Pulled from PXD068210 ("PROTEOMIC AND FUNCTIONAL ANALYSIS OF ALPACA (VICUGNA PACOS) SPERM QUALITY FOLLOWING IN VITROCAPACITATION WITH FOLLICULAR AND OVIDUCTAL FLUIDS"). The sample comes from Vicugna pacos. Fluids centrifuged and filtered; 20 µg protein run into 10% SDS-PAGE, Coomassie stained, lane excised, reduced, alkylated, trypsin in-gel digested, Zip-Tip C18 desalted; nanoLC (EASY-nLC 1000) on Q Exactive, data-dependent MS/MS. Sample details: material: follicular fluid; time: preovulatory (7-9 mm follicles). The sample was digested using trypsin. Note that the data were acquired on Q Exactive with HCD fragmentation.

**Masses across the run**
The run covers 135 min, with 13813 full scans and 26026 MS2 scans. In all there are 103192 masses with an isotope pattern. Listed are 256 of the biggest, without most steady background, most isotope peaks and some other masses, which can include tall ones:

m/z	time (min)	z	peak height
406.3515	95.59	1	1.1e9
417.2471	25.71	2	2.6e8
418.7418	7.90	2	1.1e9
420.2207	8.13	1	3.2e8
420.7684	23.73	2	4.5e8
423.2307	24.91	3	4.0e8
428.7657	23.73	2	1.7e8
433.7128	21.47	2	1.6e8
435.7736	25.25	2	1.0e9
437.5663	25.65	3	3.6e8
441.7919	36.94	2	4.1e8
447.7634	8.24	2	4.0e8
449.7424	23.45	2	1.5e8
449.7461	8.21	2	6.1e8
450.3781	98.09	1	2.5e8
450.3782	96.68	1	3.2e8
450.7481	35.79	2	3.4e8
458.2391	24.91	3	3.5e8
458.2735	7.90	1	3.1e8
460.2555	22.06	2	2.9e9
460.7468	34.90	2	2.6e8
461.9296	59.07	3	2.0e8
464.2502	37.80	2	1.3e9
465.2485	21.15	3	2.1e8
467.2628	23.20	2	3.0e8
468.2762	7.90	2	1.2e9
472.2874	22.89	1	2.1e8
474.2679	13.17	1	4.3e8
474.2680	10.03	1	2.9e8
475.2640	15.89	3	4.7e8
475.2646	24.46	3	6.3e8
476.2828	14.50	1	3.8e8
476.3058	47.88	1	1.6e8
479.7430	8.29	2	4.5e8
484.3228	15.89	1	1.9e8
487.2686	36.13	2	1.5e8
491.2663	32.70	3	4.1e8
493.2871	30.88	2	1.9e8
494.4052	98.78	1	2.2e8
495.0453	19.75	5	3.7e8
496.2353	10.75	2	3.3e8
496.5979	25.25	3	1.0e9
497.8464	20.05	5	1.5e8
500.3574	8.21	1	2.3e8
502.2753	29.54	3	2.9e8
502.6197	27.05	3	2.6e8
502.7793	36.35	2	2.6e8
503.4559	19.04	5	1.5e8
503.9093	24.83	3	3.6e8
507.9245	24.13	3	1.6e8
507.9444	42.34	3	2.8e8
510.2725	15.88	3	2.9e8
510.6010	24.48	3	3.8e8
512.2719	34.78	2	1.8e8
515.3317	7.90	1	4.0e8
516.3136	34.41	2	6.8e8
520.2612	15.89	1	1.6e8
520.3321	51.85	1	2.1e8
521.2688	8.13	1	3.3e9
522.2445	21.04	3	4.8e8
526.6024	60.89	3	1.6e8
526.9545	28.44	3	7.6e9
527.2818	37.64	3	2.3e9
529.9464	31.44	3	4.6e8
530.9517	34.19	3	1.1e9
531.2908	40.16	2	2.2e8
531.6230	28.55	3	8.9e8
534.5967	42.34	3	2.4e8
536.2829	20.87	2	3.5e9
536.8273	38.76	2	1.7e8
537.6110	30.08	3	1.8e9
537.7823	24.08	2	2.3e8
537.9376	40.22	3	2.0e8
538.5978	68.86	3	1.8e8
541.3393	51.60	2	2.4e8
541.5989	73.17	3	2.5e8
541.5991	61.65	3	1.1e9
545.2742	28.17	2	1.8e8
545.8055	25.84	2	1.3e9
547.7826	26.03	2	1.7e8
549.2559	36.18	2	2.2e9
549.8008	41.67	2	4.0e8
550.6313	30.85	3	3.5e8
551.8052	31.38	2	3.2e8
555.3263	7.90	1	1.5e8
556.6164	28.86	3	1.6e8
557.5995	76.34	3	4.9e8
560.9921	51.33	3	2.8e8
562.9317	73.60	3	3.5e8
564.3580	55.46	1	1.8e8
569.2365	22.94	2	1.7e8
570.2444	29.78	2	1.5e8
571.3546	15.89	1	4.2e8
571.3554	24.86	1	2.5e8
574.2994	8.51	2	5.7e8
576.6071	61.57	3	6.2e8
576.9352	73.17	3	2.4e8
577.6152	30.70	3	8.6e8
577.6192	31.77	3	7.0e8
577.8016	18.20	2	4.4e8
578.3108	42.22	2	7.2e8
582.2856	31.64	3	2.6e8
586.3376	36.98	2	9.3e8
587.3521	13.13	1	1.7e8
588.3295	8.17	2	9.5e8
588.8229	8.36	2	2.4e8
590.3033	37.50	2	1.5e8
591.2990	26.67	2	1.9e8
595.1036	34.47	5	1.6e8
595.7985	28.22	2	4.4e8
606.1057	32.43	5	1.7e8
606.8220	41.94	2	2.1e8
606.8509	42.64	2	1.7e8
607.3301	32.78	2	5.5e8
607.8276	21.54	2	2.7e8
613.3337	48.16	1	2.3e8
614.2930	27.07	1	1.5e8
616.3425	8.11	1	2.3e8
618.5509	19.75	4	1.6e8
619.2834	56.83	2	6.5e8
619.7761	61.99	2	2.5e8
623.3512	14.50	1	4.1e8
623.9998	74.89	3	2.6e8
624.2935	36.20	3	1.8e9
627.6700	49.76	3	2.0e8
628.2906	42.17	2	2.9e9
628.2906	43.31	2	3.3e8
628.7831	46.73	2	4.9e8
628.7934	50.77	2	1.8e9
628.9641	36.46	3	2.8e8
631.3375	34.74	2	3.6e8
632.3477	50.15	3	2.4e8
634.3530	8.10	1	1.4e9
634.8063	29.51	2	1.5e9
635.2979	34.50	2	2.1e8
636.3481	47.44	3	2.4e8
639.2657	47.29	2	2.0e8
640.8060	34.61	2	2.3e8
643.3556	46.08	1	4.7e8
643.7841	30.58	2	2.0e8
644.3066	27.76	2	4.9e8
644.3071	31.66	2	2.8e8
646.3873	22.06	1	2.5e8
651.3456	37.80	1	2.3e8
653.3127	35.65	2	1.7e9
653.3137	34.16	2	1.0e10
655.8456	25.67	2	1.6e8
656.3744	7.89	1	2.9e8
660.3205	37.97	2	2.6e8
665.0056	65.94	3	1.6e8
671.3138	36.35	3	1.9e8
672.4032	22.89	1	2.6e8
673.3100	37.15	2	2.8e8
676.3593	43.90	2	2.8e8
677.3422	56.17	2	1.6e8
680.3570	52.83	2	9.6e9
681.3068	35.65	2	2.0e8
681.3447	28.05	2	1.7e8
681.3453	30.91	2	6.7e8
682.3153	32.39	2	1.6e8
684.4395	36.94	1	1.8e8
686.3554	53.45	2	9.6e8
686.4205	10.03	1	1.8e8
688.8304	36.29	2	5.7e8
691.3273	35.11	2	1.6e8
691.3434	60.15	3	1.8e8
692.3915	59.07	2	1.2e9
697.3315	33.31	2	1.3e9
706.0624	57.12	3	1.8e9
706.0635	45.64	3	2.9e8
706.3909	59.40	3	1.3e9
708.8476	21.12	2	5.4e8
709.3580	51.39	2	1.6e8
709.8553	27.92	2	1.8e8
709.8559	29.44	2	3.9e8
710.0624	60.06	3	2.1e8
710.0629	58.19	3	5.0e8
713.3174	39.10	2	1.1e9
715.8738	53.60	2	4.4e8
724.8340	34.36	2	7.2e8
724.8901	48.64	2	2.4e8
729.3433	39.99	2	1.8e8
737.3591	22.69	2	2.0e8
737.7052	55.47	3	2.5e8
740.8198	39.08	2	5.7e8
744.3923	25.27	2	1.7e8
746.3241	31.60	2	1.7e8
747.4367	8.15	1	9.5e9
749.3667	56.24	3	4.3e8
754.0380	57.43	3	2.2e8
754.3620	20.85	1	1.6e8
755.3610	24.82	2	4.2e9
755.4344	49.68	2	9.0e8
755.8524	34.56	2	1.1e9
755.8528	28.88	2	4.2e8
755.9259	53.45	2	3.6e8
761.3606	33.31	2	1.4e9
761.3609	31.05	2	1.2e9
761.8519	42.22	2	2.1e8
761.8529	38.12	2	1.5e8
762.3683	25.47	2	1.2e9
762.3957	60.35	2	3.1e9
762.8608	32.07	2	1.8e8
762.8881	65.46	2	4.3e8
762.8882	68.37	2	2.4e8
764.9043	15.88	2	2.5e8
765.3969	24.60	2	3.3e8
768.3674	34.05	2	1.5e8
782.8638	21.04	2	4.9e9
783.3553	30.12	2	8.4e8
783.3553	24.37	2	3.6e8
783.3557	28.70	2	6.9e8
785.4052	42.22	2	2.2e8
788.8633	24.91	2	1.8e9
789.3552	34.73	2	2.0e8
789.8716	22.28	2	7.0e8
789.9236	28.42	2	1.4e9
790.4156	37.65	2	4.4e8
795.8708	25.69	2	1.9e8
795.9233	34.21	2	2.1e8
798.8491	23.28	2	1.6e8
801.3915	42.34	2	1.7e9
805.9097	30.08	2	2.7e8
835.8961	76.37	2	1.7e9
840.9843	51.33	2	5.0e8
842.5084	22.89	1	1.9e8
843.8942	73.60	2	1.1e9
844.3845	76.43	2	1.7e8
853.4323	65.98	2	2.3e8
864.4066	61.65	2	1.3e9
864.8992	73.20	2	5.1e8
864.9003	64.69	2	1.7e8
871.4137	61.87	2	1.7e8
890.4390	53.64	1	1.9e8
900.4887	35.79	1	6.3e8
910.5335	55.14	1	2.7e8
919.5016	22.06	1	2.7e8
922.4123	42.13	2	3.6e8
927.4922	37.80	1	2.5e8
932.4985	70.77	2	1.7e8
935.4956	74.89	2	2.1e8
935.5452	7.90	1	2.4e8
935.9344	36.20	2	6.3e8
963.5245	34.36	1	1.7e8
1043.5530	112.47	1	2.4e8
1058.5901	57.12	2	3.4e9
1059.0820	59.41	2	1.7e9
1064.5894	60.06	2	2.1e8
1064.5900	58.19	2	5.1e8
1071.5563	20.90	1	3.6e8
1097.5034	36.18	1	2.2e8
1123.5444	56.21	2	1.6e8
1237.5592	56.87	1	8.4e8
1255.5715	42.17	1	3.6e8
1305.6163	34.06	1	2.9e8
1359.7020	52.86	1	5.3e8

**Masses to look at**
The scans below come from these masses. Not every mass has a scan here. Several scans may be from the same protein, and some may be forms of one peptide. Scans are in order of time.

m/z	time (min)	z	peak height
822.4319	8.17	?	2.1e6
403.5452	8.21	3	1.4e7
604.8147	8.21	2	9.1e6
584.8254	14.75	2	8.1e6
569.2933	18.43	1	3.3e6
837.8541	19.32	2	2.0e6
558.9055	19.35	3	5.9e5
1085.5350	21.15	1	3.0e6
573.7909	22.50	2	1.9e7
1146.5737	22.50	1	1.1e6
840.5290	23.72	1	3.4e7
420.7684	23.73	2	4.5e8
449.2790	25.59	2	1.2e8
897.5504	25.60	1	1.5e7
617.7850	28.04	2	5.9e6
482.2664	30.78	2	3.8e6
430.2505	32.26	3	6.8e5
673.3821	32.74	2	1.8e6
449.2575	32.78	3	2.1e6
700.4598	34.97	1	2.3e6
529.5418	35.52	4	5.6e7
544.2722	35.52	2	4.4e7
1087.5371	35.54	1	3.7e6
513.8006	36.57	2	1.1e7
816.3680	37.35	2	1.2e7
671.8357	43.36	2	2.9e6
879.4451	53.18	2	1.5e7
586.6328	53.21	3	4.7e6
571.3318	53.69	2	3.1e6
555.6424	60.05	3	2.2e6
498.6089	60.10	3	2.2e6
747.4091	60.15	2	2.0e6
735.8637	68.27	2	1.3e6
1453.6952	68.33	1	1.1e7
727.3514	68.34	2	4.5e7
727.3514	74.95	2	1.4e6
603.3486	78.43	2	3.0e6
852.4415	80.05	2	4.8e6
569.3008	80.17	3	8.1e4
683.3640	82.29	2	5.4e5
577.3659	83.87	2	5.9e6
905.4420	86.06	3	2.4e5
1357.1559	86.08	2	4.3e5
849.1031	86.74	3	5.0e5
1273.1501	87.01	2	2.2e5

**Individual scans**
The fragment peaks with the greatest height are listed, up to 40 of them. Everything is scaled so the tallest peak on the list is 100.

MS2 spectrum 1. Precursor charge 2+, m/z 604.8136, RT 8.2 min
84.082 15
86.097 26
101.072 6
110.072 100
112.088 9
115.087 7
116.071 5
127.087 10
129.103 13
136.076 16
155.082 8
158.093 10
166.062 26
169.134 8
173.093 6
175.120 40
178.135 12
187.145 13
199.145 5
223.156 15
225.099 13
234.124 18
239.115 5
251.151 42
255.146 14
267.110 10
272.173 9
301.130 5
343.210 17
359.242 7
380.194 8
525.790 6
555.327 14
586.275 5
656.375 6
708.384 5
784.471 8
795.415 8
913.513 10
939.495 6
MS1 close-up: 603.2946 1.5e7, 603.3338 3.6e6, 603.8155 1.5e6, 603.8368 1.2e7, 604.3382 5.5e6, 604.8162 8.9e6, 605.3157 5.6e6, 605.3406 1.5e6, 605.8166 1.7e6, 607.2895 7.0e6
Annotation:
L/I immonium	86.097
H immonium	110.072
R-NH3 immonium	112.088
Y immonium	136.076
y1-NH3	158.093
y1	175.120
int. HI-CO	223.156
int. HS	225.099
int. HI	251.151
y2-NH3	255.146
y2	272.173
int. YH	301.130
y3	343.210
y6	708.384
y7	795.415
Top hit: IYHSHIDAPR
Estimated confidence: very likely, 90%
Could also be: IHYSHIDAPR [long shot, 10%]
From: Ceruloplasmin (CP, A0A6J0AHM4)

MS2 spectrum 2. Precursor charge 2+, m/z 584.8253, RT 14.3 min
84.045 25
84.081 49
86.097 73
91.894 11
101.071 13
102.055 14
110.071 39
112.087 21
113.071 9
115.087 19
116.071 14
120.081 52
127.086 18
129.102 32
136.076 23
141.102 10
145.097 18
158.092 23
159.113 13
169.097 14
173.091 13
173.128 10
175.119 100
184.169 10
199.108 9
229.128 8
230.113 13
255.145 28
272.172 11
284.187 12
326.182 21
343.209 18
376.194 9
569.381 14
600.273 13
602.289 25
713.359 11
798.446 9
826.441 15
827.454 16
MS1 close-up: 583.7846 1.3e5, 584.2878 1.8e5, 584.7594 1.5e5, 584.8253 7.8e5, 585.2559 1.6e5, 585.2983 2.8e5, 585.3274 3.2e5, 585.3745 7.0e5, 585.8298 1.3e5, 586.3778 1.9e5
Annotation:
E-H2O immonium	84.045
L/I immonium	86.097
E immonium	102.055
R-NH3 immonium	112.087
a2	158.092
y1	175.119
y2-NH3	229.128
y3-NH3	326.182
y3	343.209
y5	569.381
b5	600.273
b6	713.359
a7	798.446
b7	826.441
y7	827.454
Top hit: ANREELLPAR
Estimated confidence: near certain, 99%
From: Inter-alpha-trypsin inhibitor heavy chain H4 (ITIH4, A0A6I9HV89)

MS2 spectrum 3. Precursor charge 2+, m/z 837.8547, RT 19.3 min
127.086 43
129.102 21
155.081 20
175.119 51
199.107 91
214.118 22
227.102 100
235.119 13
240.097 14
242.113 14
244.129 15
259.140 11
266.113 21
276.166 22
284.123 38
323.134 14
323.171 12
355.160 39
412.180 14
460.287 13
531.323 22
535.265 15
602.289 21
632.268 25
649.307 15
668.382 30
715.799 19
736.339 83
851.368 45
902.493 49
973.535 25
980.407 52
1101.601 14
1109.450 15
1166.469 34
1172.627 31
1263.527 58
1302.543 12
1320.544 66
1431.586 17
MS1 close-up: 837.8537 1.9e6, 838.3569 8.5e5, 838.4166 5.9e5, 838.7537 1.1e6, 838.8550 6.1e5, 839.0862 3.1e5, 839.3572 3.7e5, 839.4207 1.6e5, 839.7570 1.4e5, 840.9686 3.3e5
Annotation:
int. GP-CO	127.086
int. GP	155.081
y1	175.119
a2	199.107
b2	227.102
y2-NH3	259.140
int. PGE-H2O	266.113
y2	276.166
int. PGE	284.123
b3	355.160
b4	412.180
y4	535.265
y11^2+	632.268
y5	649.307
y13-H2O^2+	715.799
y6	736.339
y7	851.368
y8	980.407
y9	1109.450
y10	1166.469
y11	1263.527
y12-H2O	1302.543
y12	1320.544
y13-NH3	1431.586
Top hit: PEQGPGEEDSNC[+57.0215]VTR
Estimated confidence: near certain, 99%
From: Ceruloplasmin (CP, A0A6J0AHM4)

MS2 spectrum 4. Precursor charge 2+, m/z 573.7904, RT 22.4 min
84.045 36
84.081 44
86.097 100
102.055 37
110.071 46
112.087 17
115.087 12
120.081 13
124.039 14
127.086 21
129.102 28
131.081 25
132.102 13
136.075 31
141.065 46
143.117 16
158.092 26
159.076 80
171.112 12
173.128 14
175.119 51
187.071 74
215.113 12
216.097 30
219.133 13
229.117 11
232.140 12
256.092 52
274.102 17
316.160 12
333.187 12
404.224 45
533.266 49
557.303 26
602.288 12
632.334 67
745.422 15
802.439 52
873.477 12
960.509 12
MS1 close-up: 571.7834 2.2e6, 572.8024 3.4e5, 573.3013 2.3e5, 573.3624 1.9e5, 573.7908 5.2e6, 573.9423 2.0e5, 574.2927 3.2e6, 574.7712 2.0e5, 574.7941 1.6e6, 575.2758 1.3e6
Annotation:
E-H2O immonium	84.045
L/I immonium	86.097
E immonium	102.055
R-NH3 immonium	112.087
int. GL-CO	143.117
y1-NH3	158.092
a2	159.076
int. GL	171.112
y1	175.119
b2	187.071
y2-NH3	215.113
int. SAG	216.097
int. VQ[+0.9840]	229.117
y2	232.140
b3-H2O	256.092
b3	274.102
y3-NH3	316.160
y3	333.187
y4	404.224
y5	533.266
y6	632.334
y7	745.422
y8	802.439
y9	873.477
y10	960.509
Top hit: GESAGLVQ[+0.9840]ATGR
Estimated confidence: near certain, 99%
From: Inter-alpha-trypsin inhibitor heavy chain H4 (ITIH4, A0A6I9HV89)

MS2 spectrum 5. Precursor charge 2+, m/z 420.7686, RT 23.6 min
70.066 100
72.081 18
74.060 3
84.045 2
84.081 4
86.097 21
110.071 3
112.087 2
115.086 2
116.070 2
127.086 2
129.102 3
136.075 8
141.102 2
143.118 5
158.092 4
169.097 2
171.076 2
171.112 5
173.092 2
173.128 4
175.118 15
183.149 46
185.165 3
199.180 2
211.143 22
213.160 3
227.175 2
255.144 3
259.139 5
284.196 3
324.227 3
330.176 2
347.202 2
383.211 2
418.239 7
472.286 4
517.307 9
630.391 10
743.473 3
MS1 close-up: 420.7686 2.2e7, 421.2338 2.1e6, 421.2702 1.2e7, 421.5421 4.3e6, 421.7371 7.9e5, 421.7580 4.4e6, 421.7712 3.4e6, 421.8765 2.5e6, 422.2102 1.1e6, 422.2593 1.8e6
Annotation:
P immonium	70.066
V immonium	72.081
T immonium	74.060
L/I immonium	86.097
R-NH3 immonium	112.087
int. VA-CO	143.118
y1-NH3	158.092
int. VA	171.112
int. AT	173.092
y1	175.118
a2	183.149
int. LV-CO	185.165
int. LL-CO	199.180
b2	211.143
int. LV	213.160
int. LL	227.175
y2-NH3	259.139
int. LVA	284.196
b3	324.227
y3-NH3	330.176
y3	347.202
y4	418.239
y5	517.307
y6	630.391
y7	743.473
Top hit: PLLVAATR
Estimated confidence: near certain, 99%
From: Albumin (ALB, A0A6I9IHM8)

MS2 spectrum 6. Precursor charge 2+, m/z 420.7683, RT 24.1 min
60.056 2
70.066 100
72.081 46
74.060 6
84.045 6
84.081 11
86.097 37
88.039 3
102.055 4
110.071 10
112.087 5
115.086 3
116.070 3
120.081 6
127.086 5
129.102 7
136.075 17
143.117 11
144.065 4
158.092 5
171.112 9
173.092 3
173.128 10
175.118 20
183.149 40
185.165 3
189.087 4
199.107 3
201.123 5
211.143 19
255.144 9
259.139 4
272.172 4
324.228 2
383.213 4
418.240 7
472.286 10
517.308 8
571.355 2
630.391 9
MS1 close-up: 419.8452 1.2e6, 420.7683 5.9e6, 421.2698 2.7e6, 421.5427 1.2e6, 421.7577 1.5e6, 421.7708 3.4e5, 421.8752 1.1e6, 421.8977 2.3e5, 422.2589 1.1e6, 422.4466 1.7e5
The same precursor as scan 5. Shared peaks include scan 5's b2, b3, y1, y4, y5 and y6.
Annotation:
P immonium	70.066
V immonium	72.081
T immonium	74.060
L/I immonium	86.097
R-NH3 immonium	112.087
int. VA-CO	143.117
y1-NH3	158.092
int. VA	171.112
int. AT	173.092
y1	175.118
a2	183.149
b2	211.143
y2-NH3	259.139
b3	324.228
y4	418.240
y5	517.308
y6	630.391
Top hit: PLLVAATR
Estimated confidence: very likely, 95%
From: Albumin (ALB, A0A6I9IHM8)

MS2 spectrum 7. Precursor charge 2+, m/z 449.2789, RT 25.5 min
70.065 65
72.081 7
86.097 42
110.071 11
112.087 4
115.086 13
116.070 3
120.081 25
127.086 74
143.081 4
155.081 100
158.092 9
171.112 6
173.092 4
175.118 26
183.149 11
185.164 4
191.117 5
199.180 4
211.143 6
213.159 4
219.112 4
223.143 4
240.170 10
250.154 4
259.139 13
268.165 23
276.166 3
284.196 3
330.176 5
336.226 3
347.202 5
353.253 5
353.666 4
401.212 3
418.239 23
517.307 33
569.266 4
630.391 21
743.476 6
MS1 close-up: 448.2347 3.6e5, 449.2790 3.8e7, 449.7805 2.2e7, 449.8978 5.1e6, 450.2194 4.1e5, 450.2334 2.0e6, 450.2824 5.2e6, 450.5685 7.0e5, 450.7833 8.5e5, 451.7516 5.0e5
Against scan 5, this peptide measures about 57.02 Da heavier. The peaks in common include that scan's y1, y3, y4, y5, y6 and y7. Shifted by that mass: scan 5's b2 to 268.165 (b3 here).
Annotation:
P immonium	70.065
V immonium	72.081
L/I immonium	86.097
R-NH3 immonium	112.087
int. AA-CO	115.086
a2	127.086
int. AA	143.081
b2	155.081
y1-NH3	158.092
int. VA	171.112
int. AT	173.092
y1	175.118
int. PL-CO	183.149
int. LV-CO	185.164
int. PL	211.143
int. LV	213.159
a3	240.170
b3-H2O	250.154
y2-NH3	259.139
b3	268.165
y2	276.166
int. LVA	284.196
y3-NH3	330.176
y3	347.202
y4-NH3	401.212
y4	418.239
y5	517.307
y6	630.391
y7	743.476
Top hit: GPLLVAATR
Estimated confidence: near certain, 99%
From: Albumin (ALB, A0A6I9IHM8)

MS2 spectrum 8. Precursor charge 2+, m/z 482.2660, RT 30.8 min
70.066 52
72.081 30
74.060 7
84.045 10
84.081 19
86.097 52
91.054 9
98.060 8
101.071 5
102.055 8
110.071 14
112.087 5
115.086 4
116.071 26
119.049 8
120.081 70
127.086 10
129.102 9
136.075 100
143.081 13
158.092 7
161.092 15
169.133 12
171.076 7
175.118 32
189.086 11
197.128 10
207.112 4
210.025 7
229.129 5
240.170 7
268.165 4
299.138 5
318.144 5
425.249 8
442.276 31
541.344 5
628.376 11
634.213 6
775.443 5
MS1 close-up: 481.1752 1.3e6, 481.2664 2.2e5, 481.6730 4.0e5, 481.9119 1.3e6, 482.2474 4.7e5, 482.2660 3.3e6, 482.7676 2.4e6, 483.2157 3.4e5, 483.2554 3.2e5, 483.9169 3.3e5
Annotation:
P immonium	70.066
V immonium	72.081
T immonium	74.060
R-NH3 immonium	112.087
F immonium	120.081
y1-NH3	158.092
a2	161.092
int. VP-CO	169.133
b2-H2O	171.076
y1	175.118
b2	189.086
int. VP	197.128
y2-NH3	229.129
int. PVA	268.165
b3-H2O	318.144
y4-NH3	425.249
y4	442.276
y5	541.344
y6	628.376
y7	775.443
Top hit: STFSVPVAR
Estimated confidence: near certain, 99%
From: Ceruloplasmin (CP, A0A6J0AHM4)

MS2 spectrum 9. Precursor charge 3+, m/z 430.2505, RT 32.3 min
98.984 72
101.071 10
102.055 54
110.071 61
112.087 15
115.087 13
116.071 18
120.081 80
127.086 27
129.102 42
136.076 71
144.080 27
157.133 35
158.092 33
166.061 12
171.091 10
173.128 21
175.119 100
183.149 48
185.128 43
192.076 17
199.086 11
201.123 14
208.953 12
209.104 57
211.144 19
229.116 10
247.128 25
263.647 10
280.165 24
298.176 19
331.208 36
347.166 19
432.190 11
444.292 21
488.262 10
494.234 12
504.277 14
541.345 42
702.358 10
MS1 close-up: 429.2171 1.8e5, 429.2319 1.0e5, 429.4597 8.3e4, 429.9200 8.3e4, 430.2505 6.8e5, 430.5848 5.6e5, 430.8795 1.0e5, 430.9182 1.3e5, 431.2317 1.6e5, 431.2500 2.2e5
Annotation:
E immonium	102.055
H immonium	110.071
R-NH3 immonium	112.087
y1-NH3	158.092
y1	175.119
b2	209.104
int. PLS-H2O	280.165
int. PLS	298.176
y3	331.208
y4	444.292
b5-H2O	488.262
y5	541.345
Top hit: AHPLSIEPIGVR
Estimated confidence: very likely, 90%
From: Ceruloplasmin (CP, A0A6J0AHM4)

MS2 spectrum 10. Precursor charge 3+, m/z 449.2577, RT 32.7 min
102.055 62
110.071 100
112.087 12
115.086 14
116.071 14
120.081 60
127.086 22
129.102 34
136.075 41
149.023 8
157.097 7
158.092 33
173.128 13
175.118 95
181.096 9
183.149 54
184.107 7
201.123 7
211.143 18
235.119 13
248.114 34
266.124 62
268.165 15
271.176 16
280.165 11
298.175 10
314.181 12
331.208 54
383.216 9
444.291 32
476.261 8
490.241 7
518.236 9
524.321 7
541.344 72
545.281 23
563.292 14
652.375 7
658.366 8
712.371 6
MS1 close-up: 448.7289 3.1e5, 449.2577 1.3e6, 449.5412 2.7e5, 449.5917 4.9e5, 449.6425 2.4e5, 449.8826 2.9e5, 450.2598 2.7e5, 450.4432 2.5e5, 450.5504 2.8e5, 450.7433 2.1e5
Against scan 9, the neutral mass is about 57.02 Da heavier. The peaks in common include that scan's y1, y3, y4 and y5. Moved by the same mass: that scan's b2 to 266.124 (b3 here).
Annotation:
E immonium	102.055
H immonium	110.071
R-NH3 immonium	112.087
int. GV-CO	129.102
int. GV	157.097
y1-NH3	158.092
int. LS-CO	173.128
y1	175.118
int. PL-CO	183.149
int. LS	201.123
int. PL	211.143
int. HP	235.119
b3-H2O	248.114
b3	266.124
int. PIG	268.165
y5^2+	271.176
int. PLS-H2O	280.165
int. PLS	298.175
y3-NH3	314.181
y3	331.208
y4	444.291
b5	476.261
y5-NH3	524.321
y5	541.344
b6-H2O	545.281
b6	563.292
y6-H2O	652.375
b7-H2O	658.366
Top hit: GAHPLSIEPIGVR
Estimated confidence: near certain, 99%
From: Ceruloplasmin (CP, A0A6J0AHM4)

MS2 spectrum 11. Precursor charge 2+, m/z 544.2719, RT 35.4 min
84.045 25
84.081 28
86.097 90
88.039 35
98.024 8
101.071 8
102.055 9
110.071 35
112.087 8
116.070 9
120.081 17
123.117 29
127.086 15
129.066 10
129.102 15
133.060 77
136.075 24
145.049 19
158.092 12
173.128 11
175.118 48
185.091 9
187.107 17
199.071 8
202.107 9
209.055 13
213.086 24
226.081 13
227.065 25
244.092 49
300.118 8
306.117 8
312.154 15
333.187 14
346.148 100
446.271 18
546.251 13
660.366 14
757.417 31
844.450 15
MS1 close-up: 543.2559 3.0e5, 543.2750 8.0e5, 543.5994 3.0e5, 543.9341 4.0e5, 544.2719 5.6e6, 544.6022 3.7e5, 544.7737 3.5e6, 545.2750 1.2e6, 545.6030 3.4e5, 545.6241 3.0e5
Annotation:
Q-NH3 immonium	84.045
L/I immonium	86.097
a1	88.039
Q immonium	101.071
R-NH3 immonium	112.087
y1-NH3	158.092
y1	175.118
b2-H2O	226.081
b2-NH3	227.065
b2	244.092
int. SPD	300.118
int. PDV	312.154
y3	333.187
y4	446.271
y6	660.366
y7	757.417
y8	844.450
Top hit: DQSPDVLSAR
Estimated confidence: near certain, 99%
From: Inter-alpha-trypsin inhibitor heavy chain H4 (ITIH4, A0A6I9HV89)

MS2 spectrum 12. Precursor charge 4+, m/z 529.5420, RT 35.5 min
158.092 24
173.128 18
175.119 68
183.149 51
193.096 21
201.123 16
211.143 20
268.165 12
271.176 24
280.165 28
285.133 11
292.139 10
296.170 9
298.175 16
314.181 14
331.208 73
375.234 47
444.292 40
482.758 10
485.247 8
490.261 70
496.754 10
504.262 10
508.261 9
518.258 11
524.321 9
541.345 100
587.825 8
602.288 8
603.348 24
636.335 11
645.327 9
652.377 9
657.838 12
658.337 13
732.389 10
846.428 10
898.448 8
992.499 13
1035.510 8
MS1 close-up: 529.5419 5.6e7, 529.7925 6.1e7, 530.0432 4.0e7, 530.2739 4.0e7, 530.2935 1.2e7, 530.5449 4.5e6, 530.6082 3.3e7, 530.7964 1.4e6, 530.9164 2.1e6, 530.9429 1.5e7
Annotation:
y1-NH3	158.092
a2	173.128
y1	175.119
int. PL-CO	183.149
b2	201.123
int. PL	211.143
int. PIG	268.165
y5^2+	271.176
int. PLS-H2O	280.165
int. FH	285.133
int. PLS	298.175
y3-NH3	314.181
y3	331.208
y4	444.292
b4	485.247
b9^2+	518.258
y5-NH3	524.321
y5	541.345
y6-H2O	652.377
b12-H2O^2+	657.838
b12-H2O^2+ M+1	658.337
b8	898.448
b9	1035.510
Top hit: VTFHNK[+43.0058]GAHPLSIEPIGVR
Estimated confidence: long shot, 35%
From: Ceruloplasmin (CP, A0A6J0AHM4), if the peptide is right

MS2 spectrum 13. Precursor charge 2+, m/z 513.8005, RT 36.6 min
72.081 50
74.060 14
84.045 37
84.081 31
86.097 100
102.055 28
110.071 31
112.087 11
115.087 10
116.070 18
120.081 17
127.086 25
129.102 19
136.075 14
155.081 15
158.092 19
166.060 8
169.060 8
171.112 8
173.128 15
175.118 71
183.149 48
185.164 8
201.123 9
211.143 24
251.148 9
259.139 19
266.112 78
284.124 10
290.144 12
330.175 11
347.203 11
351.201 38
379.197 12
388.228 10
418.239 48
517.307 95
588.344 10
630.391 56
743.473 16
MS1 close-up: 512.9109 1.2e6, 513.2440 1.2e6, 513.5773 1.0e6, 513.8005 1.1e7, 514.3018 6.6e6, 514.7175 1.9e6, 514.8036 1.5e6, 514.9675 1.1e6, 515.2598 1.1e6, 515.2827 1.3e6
Against scan 7, the neutral mass is about 129.04 Da heavier. The peaks in common include that scan's y1, y3, y4, y5, y6 and y7. Shifted by that mass: that scan's b2 to 284.124 (b3 here).
Annotation:
V immonium	72.081
T immonium	74.060
E-H2O immonium	84.045
L/I immonium	86.097
a1	102.055
R-NH3 immonium	112.087
int. GP-CO	127.086
int. GP	155.081
y1-NH3	158.092
b2-H2O	169.060
int. VA	171.112
y1	175.118
int. PL-CO	183.149
int. PL	211.143
y2-NH3	259.139
b3-H2O	266.112
b3	284.124
y3-NH3	330.175
y3	347.203
b4-H2O	379.197
y4	418.239
y5	517.307
y6	630.391
y7	743.473
Top hit: EGPLLVAATR
Estimated confidence: near certain, 99%
From: Albumin (ALB, A0A6I9IHM8)

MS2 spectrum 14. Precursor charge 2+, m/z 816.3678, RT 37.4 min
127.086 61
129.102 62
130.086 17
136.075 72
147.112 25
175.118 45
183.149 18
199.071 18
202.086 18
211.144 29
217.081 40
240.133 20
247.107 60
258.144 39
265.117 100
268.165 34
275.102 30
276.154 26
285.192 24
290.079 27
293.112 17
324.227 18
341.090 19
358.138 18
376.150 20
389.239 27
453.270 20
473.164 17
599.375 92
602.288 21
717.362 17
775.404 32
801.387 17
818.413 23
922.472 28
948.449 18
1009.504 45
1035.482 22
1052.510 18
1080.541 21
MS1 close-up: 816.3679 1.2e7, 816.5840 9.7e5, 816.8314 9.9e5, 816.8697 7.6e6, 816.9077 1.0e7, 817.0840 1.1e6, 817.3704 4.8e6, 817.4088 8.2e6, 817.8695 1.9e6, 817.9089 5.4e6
Annotation:
Y immonium	136.075
y1	175.118
a2	265.117
b2-H2O	275.102
b2	293.112
b3-H2O	376.150
y5	717.362
y6-NH3	801.387
y6	818.413
y7-NH3	948.449
y8-NH3	1035.482
y8	1052.510
Top hit: EYTDASFTNQK[+43.0058]ER
Estimated confidence: long shot, 25%
From: Ceruloplasmin (CP, A0A6J0AHM4), if the peptide is right

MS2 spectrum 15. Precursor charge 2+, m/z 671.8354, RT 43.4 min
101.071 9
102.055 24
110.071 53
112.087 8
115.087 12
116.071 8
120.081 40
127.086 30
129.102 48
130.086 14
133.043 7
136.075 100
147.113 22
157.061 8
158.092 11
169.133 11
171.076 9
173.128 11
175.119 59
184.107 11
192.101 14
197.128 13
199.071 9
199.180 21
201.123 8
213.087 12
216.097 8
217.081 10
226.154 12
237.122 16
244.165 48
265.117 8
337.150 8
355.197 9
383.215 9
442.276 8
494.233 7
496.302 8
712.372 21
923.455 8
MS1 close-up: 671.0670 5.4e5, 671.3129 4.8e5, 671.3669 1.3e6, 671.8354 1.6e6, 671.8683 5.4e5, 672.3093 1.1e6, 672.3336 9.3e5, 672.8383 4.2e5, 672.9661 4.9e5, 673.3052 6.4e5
Annotation:
R-NH3 immonium	112.087
F immonium	120.081
Y immonium	136.075
y1-NH3	158.092
y1	175.119
a2	237.122
b2	265.117
y4	442.276
Top hit: YTDSTFSVPVAR
Estimated confidence: long shot, 25%
Could also be: EGGARLGAGGGSPEK [long shot, 5%]
From: Ceruloplasmin (CP, A0A6J0AHM4), if the peptide is right

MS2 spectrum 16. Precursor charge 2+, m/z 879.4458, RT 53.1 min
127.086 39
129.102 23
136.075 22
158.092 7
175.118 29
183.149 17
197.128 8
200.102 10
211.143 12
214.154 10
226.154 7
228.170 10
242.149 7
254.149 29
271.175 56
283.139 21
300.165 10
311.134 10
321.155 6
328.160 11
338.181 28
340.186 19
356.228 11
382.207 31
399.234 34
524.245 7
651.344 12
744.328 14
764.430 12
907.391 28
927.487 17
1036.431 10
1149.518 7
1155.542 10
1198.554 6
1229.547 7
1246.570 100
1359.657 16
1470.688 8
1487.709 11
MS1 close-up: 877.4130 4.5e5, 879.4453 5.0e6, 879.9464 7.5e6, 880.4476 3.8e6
Annotation:
Y immonium	136.075
y1-NH3	158.092
y1	175.118
int. LP-CO	183.149
int. LP	211.143
int. QL-CO	214.154
int. QL	242.149
b2-NH3	254.149
b2	271.175
int. K[+43.0058]Q	300.165
y2-NH3	321.155
y2	338.181
int. PLE	340.186
b3-NH3	382.207
b3	399.234
y4	524.245
y6	744.328
y7	907.391
y8	1036.431
y9	1149.518
y10-NH3	1229.547
y10	1246.570
y11	1359.657
y12-NH3	1470.688
y12	1487.709
Top hit: VK[+43.0058]QLPLEYGYGEYR
Estimated confidence: likely, 70%
Could also be: [+43.0058]-VKQLPLEYGYGEYR [long shot, 20%]
From: Complement component C8 beta chain (C8B, A0A6I9HZT9)

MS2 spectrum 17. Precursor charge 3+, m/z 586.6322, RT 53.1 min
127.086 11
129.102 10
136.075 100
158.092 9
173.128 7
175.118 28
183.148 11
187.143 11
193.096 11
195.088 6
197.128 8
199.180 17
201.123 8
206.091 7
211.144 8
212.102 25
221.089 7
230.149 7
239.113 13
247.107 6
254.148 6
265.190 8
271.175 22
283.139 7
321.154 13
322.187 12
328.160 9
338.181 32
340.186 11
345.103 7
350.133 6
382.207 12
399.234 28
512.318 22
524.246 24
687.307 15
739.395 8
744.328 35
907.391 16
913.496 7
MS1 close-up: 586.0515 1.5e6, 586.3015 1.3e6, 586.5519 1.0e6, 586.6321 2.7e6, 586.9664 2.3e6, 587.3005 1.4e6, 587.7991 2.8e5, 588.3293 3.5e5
Annotation:
b2-H2O^2+	127.086
Y immonium	136.075
y1-NH3	158.092
y1	175.118
int. LP-CO	183.148
int. YG-CO	193.096
int. LP	211.144
int. YG	221.089
b2-NH3	254.148
b2	271.175
y2-NH3	321.154
y2	338.181
int. PLE	340.186
int. EYG	350.133
b3-NH3	382.207
b3	399.234
b4	512.318
y4	524.246
y5	687.307
y6	744.328
y7	907.391
Top hit: VK[+43.0058]QLPLEYGYGEYR
Estimated confidence: toss-up, 50%
Could also be: [+43.0058]-VKQLPLEYGYGEYR [toss-up, 40%]
From: Complement component C8 beta chain (C8B, A0A6I9HZT9)

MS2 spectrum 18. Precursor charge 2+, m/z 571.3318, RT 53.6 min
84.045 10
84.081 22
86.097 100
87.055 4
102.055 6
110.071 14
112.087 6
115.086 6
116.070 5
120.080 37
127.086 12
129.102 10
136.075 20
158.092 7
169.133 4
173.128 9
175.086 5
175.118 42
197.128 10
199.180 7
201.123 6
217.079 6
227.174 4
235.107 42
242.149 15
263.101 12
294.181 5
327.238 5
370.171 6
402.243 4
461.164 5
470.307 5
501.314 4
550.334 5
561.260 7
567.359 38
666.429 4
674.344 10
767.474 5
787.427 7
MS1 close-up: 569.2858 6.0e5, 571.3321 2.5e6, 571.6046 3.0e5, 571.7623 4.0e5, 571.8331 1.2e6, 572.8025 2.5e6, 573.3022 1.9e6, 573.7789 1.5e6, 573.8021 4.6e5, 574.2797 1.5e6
Annotation:
L/I immonium	86.097
R-NH3 immonium	112.087
y1-NH3	158.092
y1	175.118
b3	242.149
y3-NH3	370.171
y5	561.260
y6	674.344
y7	787.427
Top hit: AGLLLLSSPDR
Estimated confidence: near certain, 99%
From: Inter-alpha-trypsin inhibitor heavy chain H4 (ITIH4, A0A6I9HV89)

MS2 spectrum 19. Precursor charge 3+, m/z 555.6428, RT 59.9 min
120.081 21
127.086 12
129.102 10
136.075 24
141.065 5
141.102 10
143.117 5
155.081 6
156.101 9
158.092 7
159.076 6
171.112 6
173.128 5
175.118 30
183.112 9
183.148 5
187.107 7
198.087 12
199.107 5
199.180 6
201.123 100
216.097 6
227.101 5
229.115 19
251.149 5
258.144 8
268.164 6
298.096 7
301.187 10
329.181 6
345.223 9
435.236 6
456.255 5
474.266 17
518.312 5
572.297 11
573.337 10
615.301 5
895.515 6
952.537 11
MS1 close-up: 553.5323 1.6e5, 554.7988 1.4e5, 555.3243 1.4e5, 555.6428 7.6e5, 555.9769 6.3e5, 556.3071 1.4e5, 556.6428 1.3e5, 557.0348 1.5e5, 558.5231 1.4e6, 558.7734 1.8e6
Annotation: none
Top hit: no reliable match

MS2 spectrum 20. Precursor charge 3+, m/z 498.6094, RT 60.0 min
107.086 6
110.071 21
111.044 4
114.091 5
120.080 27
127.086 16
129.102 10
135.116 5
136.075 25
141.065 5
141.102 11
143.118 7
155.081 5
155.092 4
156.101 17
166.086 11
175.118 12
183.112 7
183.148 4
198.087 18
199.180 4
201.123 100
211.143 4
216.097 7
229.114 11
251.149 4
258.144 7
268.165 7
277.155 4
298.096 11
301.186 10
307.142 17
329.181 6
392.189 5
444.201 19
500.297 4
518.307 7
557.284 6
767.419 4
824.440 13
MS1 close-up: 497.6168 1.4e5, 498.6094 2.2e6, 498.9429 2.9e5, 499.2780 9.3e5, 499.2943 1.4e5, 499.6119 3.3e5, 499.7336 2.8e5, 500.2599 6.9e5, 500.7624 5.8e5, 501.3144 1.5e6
Annotation:
H immonium	110.071
int. GP-CO	127.086
y1-H2O	129.102
int. GP	155.081
a2	201.123
b2	229.114
y2	307.142
b5	444.201
b6	557.284
y6	767.419
b9	824.440
Top hit: DIASGLIGPLIHC[+57.0215]K
Estimated confidence: very likely, 90%
From: Ceruloplasmin (CP, A0A6J0AHM4)

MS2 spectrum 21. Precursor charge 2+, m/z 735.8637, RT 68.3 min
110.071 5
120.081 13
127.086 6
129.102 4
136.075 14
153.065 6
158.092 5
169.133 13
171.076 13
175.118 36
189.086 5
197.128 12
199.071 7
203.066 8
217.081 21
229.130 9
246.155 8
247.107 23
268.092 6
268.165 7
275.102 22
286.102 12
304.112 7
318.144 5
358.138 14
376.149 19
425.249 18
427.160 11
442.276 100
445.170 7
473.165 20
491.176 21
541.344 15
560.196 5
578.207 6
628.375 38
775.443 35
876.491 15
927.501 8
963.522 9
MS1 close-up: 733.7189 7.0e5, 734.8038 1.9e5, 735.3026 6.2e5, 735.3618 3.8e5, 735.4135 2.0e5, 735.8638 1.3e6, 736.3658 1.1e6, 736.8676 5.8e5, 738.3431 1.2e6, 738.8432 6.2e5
Compared with scan 8, this peptide measures about 507.20 Da heavier. Shared peaks include that scan's y1, y4, y5, y6 and y7.
Annotation:
F immonium	120.081
Y immonium	136.075
y1-NH3	158.092
int. VP-CO	169.133
int. ST-H2O	171.076
y1	175.118
int. ST	189.086
int. VP	197.128
int. TD-H2O	199.071
int. DS	203.066
int. TD	217.081
y2-NH3	229.130
y2	246.155
int. PVA	268.165
b2-NH3	275.102
int. TDS-H2O	286.102
int. TDS	304.112
b3-NH3	376.149
y4-NH3	425.249
y4	442.276
b4-NH3	491.176
y5	541.344
b5-NH3	578.207
y6	628.375
y7	775.443
y8	876.491
y9	963.522
Top hit: QYTDSTFSVPVAR
Estimated confidence: near certain, 99%
From: Ceruloplasmin (CP, A0A6J0AHM4)

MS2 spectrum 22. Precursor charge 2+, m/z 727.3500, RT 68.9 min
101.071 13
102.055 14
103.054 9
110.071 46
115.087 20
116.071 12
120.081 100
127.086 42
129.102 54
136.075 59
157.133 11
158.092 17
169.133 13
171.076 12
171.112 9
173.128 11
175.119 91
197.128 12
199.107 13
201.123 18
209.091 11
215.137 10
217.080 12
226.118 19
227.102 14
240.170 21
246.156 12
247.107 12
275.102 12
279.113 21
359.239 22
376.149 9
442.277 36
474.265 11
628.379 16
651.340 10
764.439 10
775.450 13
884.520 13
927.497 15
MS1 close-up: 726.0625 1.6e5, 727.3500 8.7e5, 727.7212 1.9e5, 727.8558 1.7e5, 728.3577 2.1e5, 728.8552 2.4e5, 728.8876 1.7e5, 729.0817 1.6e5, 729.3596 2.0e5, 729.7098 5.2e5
Relative to scan 21, this peptide measures about 17.03 Da lighter. Recurring here: scan 21's y1, y2, y4, y6 and y7.
Annotation:
Q immonium	101.071
F immonium	120.081
Y immonium	136.075
y1-NH3	158.092
int. VP-CO	169.133
int. VA	171.112
y1	175.119
int. VP	197.128
int. TD	217.080
y2	246.156
a2	247.107
b2	275.102
b3	376.149
y4	442.277
y6	628.379
y7	775.450
Top hit: [-17.0265]-QYTDSTFSVPVAR
Estimated confidence: near certain, 99%
From: Ceruloplasmin (CP, A0A6J0AHM4)

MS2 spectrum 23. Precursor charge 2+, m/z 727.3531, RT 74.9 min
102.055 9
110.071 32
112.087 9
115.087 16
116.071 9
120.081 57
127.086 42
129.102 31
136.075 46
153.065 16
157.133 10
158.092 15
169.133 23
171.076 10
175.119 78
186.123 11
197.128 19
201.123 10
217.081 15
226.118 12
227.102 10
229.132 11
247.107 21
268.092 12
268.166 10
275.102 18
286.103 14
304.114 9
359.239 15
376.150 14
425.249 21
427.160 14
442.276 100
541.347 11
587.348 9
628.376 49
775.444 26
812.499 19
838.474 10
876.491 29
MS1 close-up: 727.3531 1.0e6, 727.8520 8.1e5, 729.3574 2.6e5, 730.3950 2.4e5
The same precursor as scan 22, but 6 min later. Recurring here: that scan's b2, b3, y1, y4, y6 and y7.
Annotation:
R-NH3 immonium	112.087
F immonium	120.081
Y immonium	136.075
y1-NH3	158.092
int. VP-CO	169.133
y1	175.119
int. VP	197.128
int. TD	217.081
y2-NH3	229.132
a2	247.107
int. PVA	268.166
b2	275.102
int. TDS-H2O	286.103
int. TDS	304.114
b3	376.150
y4-NH3	425.249
y4	442.276
y5	541.347
y6	628.376
y7	775.444
y8	876.491
Top hit: [-17.0265]-QYTDSTFSVPVAR
Estimated confidence: near certain, 99%
From: Ceruloplasmin (CP, A0A6J0AHM4)

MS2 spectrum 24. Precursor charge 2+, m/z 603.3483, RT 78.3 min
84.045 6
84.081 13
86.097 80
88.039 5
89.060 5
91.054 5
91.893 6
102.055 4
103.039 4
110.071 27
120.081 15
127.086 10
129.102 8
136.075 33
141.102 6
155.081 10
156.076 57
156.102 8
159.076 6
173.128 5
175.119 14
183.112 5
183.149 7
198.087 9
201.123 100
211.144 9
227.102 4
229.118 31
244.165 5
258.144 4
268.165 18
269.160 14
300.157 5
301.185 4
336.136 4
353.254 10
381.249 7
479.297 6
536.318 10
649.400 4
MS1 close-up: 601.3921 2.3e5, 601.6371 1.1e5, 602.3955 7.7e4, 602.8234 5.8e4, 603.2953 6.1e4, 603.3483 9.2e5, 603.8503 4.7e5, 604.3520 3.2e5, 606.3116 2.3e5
Annotation:
L/I immonium	86.097
a1	88.039
H immonium	110.071
int. GP-CO	127.086
int. GP	155.081
y1	156.076
int. AS	159.076
int. PL-CO	183.149
a2	201.123
int. PL	211.144
b2	229.118
int. SGL	258.144
int. IGP	268.165
y2	269.160
b3	300.157
int. LIGP	381.249
y4	479.297
y5	536.318
y6	649.400
Top hit: DIASGLIGPLIH
Estimated confidence: near certain, 99%
From: Ceruloplasmin (CP, A0A6J0AHM4)

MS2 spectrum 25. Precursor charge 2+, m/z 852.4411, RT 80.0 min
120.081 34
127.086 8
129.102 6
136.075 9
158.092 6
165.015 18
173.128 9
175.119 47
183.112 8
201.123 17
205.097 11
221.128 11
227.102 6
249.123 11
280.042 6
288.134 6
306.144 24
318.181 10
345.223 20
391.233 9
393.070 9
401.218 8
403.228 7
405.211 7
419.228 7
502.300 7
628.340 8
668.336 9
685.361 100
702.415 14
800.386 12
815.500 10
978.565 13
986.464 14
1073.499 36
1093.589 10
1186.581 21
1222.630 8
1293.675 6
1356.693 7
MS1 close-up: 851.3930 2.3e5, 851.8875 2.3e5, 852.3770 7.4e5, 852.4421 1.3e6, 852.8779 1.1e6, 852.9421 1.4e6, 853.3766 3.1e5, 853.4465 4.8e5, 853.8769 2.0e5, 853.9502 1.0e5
Annotation:
F immonium	120.081
y1-NH3	158.092
a2	173.128
y1	175.119
b2-H2O	183.112
b2	201.123
int. FG	205.097
int. TF-CO	221.128
int. TF	249.123
int. TFG-H2O	288.134
int. TFG	306.144
int. FGL	318.181
y3	345.223
b4	405.211
int. TFGL	419.228
y6	628.340
y7-NH3	668.336
y7	685.361
y8	800.386
y9	986.464
y10	1073.499
y11	1186.581
y13	1356.693
Top hit: VTFGLLSWDGPGEGLR
Estimated confidence: near certain, 99%
From: Inter-alpha-trypsin inhibitor heavy chain H4 (ITIH4, A0A6I9HV89)

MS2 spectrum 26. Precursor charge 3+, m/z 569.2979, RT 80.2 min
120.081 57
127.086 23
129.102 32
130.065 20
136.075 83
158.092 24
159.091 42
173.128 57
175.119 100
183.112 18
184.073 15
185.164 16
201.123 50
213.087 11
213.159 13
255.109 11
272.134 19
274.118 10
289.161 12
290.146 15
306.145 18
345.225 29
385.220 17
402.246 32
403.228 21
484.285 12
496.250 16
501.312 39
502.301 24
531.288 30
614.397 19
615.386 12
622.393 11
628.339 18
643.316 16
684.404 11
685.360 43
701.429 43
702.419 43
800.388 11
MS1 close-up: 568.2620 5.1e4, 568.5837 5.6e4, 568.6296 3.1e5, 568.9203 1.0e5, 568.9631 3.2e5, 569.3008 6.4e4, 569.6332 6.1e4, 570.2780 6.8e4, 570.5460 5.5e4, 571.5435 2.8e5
Annotation:
F immonium	120.081
y1-NH3	158.092
W immonium	159.091
a2	173.128
y1	175.119
b2-H2O	183.112
b2	201.123
int. SW	274.118
int. TFG	306.145
y3	345.225
y5	531.288
y6	628.339
y7	685.360
y8	800.388
Top hit: VTFGLLSWDGPGEGLR via the M+2 peak
Estimated confidence: very likely, 90%
From: Inter-alpha-trypsin inhibitor heavy chain H4 (ITIH4, A0A6I9HV89)

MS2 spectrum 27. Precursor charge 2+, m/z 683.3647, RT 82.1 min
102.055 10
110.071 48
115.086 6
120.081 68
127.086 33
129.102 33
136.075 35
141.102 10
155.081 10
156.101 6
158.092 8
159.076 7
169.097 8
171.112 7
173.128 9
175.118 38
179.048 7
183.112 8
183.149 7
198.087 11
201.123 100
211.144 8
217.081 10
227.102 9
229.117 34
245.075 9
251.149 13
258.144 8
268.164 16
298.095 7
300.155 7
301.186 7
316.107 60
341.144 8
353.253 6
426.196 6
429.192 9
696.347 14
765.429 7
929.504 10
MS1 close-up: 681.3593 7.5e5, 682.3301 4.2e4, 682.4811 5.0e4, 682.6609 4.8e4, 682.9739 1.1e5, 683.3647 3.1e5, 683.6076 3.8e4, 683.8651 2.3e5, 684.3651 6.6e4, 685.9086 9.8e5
Against scan 24, the neutral mass is about 160.03 Da heavier. Recurring here: scan 24's b2 and b3. Shifted by that mass: scan 24's y1 to 316.107 (y2 here), y2 to 429.192 (y3 here), y5 to 696.347 (y6 here).
Annotation:
H immonium	110.071
y1	179.048
a2	201.123
b2	229.117
int. SGL	258.144
int. IGP	268.164
y2-H2O	298.095
b3	300.155
y2	316.107
b5-H2O	426.196
y3	429.192
y6	696.347
Top hit: DIASGLIGPLIHC[+57.0215]
Estimated confidence: near certain, 99%
From: Ceruloplasmin (CP, A0A6J0AHM4)

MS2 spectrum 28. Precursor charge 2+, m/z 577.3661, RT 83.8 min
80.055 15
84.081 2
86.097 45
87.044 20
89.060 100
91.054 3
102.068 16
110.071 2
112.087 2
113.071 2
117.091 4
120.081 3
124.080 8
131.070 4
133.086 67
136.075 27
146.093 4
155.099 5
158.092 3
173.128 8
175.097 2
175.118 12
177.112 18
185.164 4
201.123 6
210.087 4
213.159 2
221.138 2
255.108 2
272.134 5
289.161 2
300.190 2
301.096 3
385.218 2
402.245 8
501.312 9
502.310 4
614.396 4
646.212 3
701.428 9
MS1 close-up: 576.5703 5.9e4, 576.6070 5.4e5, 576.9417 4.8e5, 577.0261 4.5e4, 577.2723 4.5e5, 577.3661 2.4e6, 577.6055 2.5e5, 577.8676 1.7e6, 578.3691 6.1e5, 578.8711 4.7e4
Annotation: none
Top hit: no confident match

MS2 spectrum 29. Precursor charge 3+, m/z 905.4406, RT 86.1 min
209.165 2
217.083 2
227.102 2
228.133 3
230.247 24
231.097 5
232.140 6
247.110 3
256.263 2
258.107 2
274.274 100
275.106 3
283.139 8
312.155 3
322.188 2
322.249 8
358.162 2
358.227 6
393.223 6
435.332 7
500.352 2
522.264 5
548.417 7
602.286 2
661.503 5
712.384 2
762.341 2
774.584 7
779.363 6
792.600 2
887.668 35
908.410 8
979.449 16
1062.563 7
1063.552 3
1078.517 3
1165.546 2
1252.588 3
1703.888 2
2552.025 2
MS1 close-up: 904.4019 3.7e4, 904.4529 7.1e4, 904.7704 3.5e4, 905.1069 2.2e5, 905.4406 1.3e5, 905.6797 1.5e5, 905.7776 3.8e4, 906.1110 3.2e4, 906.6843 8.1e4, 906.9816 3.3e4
Annotation:
y2	322.188
y3	393.223
y4	522.264
y6-NH3	762.341
y6	779.363
y7	908.410
y8	979.449
y9	1078.517
y10	1165.546
y11	1252.588
Top hit: GQLNLEDITFVTESSVAEQEEAFR via the M+2 peak
Estimated confidence: very likely, 90%
From: Inter-alpha-trypsin inhibitor heavy chain H4 (ITIH4, A0A6I9HV89)

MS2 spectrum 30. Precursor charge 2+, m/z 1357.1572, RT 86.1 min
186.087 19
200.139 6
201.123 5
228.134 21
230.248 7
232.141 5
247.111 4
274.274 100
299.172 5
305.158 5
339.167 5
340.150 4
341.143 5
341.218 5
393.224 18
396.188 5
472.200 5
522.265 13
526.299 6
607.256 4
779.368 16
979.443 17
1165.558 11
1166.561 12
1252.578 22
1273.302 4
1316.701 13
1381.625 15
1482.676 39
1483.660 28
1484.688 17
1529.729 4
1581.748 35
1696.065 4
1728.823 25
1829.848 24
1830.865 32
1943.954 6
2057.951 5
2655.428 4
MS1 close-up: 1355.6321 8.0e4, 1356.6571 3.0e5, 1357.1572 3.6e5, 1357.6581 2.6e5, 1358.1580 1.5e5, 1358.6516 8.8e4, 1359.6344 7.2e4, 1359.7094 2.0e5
Annotation:
b2	186.087
int. LN-CO	200.139
int. VT	201.123
int. LN	228.134
b3	299.172
y2-NH3	305.158
int. LNL	341.218
y3	393.224
b4-NH3	396.188
int. NLED	472.200
y4	522.265
b5	526.299
y6	779.368
y8	979.443
y10	1165.558
y10 M+1	1166.561
y11	1252.578
y12	1381.625
y13	1482.676
b14-H2O	1529.729
y14	1581.748
y15	1728.823
y16	1829.848
y16 M+1	1830.865
y18	2057.951
Top hit: GQLNLEDITFVTESSVAEQEEAFR via the M+1 peak
Estimated confidence: near certain, 99%
From: Inter-alpha-trypsin inhibitor heavy chain H4 (ITIH4, A0A6I9HV89)

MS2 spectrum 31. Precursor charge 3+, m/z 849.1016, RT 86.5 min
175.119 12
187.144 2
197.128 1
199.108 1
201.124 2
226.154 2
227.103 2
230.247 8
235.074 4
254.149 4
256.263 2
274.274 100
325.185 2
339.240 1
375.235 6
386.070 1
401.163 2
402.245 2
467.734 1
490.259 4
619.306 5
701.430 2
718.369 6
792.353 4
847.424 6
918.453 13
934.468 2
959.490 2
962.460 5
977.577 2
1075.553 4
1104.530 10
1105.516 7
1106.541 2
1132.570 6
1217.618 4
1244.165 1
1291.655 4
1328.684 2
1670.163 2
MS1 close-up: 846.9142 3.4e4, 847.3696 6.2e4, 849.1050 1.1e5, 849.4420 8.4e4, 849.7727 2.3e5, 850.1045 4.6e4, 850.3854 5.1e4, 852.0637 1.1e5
Annotation:
y1	175.119
int. GPV	254.149
y3	375.235
y4	490.259
y5	619.306
y6	718.369
b7	792.353
y7	847.424
y8	918.453
a9	934.468
b9	962.460
b10	1075.553
y9	1104.530
b11	1132.570
y10	1217.618
b13	1328.684
Top hit: GPEEEHLGILGPVIWAEVEDTVR
Estimated confidence: near certain, 99%
From: Ceruloplasmin (CP, A0A6J0AHM4)

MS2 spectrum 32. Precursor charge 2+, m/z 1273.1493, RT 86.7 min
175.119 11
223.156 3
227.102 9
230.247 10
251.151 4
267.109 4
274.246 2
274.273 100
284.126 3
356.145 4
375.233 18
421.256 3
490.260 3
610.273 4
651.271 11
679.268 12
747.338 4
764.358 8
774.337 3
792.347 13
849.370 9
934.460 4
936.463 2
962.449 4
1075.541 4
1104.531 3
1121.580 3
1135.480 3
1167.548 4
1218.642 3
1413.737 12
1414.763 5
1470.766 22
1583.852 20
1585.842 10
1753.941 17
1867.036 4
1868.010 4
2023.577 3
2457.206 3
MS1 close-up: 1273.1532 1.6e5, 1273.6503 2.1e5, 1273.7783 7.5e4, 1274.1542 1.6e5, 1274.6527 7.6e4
The same neutral mass as scan 31, at another charge and at about the same time. Shared peaks include scan 31's b7, b9, b10, y1, y3, y4 and y9.
Annotation:
y1	175.119
int. HL-CO	223.156
int. PE	227.102
int. HL	251.151
int. EH	267.109
b3	284.126
int. PEE	356.145
y3	375.233
int. HLGI	421.256
y4	490.260
a6	651.271
b6	679.268
a7	764.358
b7-H2O	774.337
b7	792.347
b8	849.370
a9	934.460
b9	962.449
b10	1075.541
y9	1104.531
y12	1413.737
y13	1470.766
y14	1583.852
y16	1753.941
y17	1867.036
Top hit: GPEEEHLGILGPVIWAEVEDTVR
Estimated confidence: near certain, 99%
From: Ceruloplasmin (CP, A0A6J0AHM4)

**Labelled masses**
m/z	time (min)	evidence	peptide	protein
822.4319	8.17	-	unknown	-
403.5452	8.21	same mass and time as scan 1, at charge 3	IYHSHIDAPR	Ceruloplasmin (A0A6J0AHM4)
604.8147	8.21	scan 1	IYHSHIDAPR	Ceruloplasmin (A0A6J0AHM4)
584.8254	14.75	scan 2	ANREELLPAR	ITIH4
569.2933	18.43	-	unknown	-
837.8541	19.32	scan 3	PEQGPGEEDSNC[+57.0215]VTR	Ceruloplasmin (A0A6J0AHM4)
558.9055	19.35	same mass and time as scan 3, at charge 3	PEQGPGEEDSNC[+57.0215]VTR	Ceruloplasmin (A0A6J0AHM4)
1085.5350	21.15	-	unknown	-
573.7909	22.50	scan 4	GESAGLVQ[+0.9840]ATGR	ITIH4
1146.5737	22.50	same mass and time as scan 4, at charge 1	GESAGLVQ[+0.9840]ATGR	ITIH4
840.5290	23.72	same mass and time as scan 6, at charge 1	PLLVAATR	ALB
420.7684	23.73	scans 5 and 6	PLLVAATR	ALB
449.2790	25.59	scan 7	GPLLVAATR	ALB
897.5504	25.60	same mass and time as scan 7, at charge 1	GPLLVAATR	ALB
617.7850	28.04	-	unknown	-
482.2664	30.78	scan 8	STFSVPVAR	Ceruloplasmin (A0A6J0AHM4)
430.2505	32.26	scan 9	AHPLSIEPIGVR	Ceruloplasmin (A0A6J0AHM4)
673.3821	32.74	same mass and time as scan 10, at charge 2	GAHPLSIEPIGVR	Ceruloplasmin (A0A6J0AHM4)
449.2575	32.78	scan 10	GAHPLSIEPIGVR	Ceruloplasmin (A0A6J0AHM4)
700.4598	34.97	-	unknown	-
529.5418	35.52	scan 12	VTFHNK[+43.0058]GAHPLSIEPIGVR (only a guess)	Ceruloplasmin (A0A6J0AHM4), if the peptide is right
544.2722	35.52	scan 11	DQSPDVLSAR	ITIH4
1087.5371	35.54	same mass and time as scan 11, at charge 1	DQSPDVLSAR	ITIH4
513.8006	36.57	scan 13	EGPLLVAATR	ALB
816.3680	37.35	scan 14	EYTDASFTNQK[+43.0058]ER (only a guess)	Ceruloplasmin (A0A6J0AHM4), if the peptide is right
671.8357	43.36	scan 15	YTDSTFSVPVAR (only a guess)	Ceruloplasmin (A0A6J0AHM4), if the peptide is right
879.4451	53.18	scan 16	VK[+43.0058]QLPLEYGYGEYR (site uncertain)	C8B
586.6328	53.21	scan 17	VK[+43.0058]QLPLEYGYGEYR (site uncertain)	C8B
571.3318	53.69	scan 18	AGLLLLSSPDR	ITIH4
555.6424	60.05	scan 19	unknown	-
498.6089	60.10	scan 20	DIASGLIGPLIHC[+57.0215]K	Ceruloplasmin (A0A6J0AHM4)
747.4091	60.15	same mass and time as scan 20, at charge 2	DIASGLIGPLIHC[+57.0215]K	Ceruloplasmin (A0A6J0AHM4)
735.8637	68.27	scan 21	QYTDSTFSVPVAR	Ceruloplasmin (A0A6J0AHM4)
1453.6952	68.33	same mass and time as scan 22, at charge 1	[-17.0265]-QYTDSTFSVPVAR	Ceruloplasmin (A0A6J0AHM4)
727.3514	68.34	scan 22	[-17.0265]-QYTDSTFSVPVAR	Ceruloplasmin (A0A6J0AHM4)
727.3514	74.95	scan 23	[-17.0265]-QYTDSTFSVPVAR	Ceruloplasmin (A0A6J0AHM4)
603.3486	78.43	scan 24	DIASGLIGPLIH	Ceruloplasmin (A0A6J0AHM4)
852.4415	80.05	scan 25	VTFGLLSWDGPGEGLR	ITIH4
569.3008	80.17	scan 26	VTFGLLSWDGPGEGLR via the M+2 peak	ITIH4
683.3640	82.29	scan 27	DIASGLIGPLIHC[+57.0215]	Ceruloplasmin (A0A6J0AHM4)
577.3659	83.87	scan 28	unknown	-
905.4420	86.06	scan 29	GQLNLEDITFVTESSVAEQEEAFR via the M+2 peak	ITIH4
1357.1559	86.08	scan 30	GQLNLEDITFVTESSVAEQEEAFR via the M+1 peak	ITIH4
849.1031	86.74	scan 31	GPEEEHLGILGPVIWAEVEDTVR	Ceruloplasmin (A0A6J0AHM4)
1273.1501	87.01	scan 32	GPEEEHLGILGPVIWAEVEDTVR	Ceruloplasmin (A0A6J0AHM4)

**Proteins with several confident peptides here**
- Scans 1, 3, 8, 9, 10, 20, 21, 22, 23, 24, 27, 31 and 32: 10 peptides of Ceruloplasmin (CP, A0A6J0AHM4). These scans cover residues 163-201, 440-462, 469-481 and 783-795 of its 1091 residues. Scans 12, 14 and 15 may belong here too.
- Scans 2, 4, 11, 18, 25, 26, 29 and 30: 6 peptides of Inter-alpha-trypsin inhibitor heavy chain H4 (ITIH4, A0A6I9HV89). These scans cover residues 113-124, 367-376, 500-509, 512-535 and 805-831 of its 903 residues.
- Scans 5, 6, 7 and 13: 3 peptides of Albumin (ALB, A0A6I9IHM8). These scans cover residues 594-603 of its 607 residues.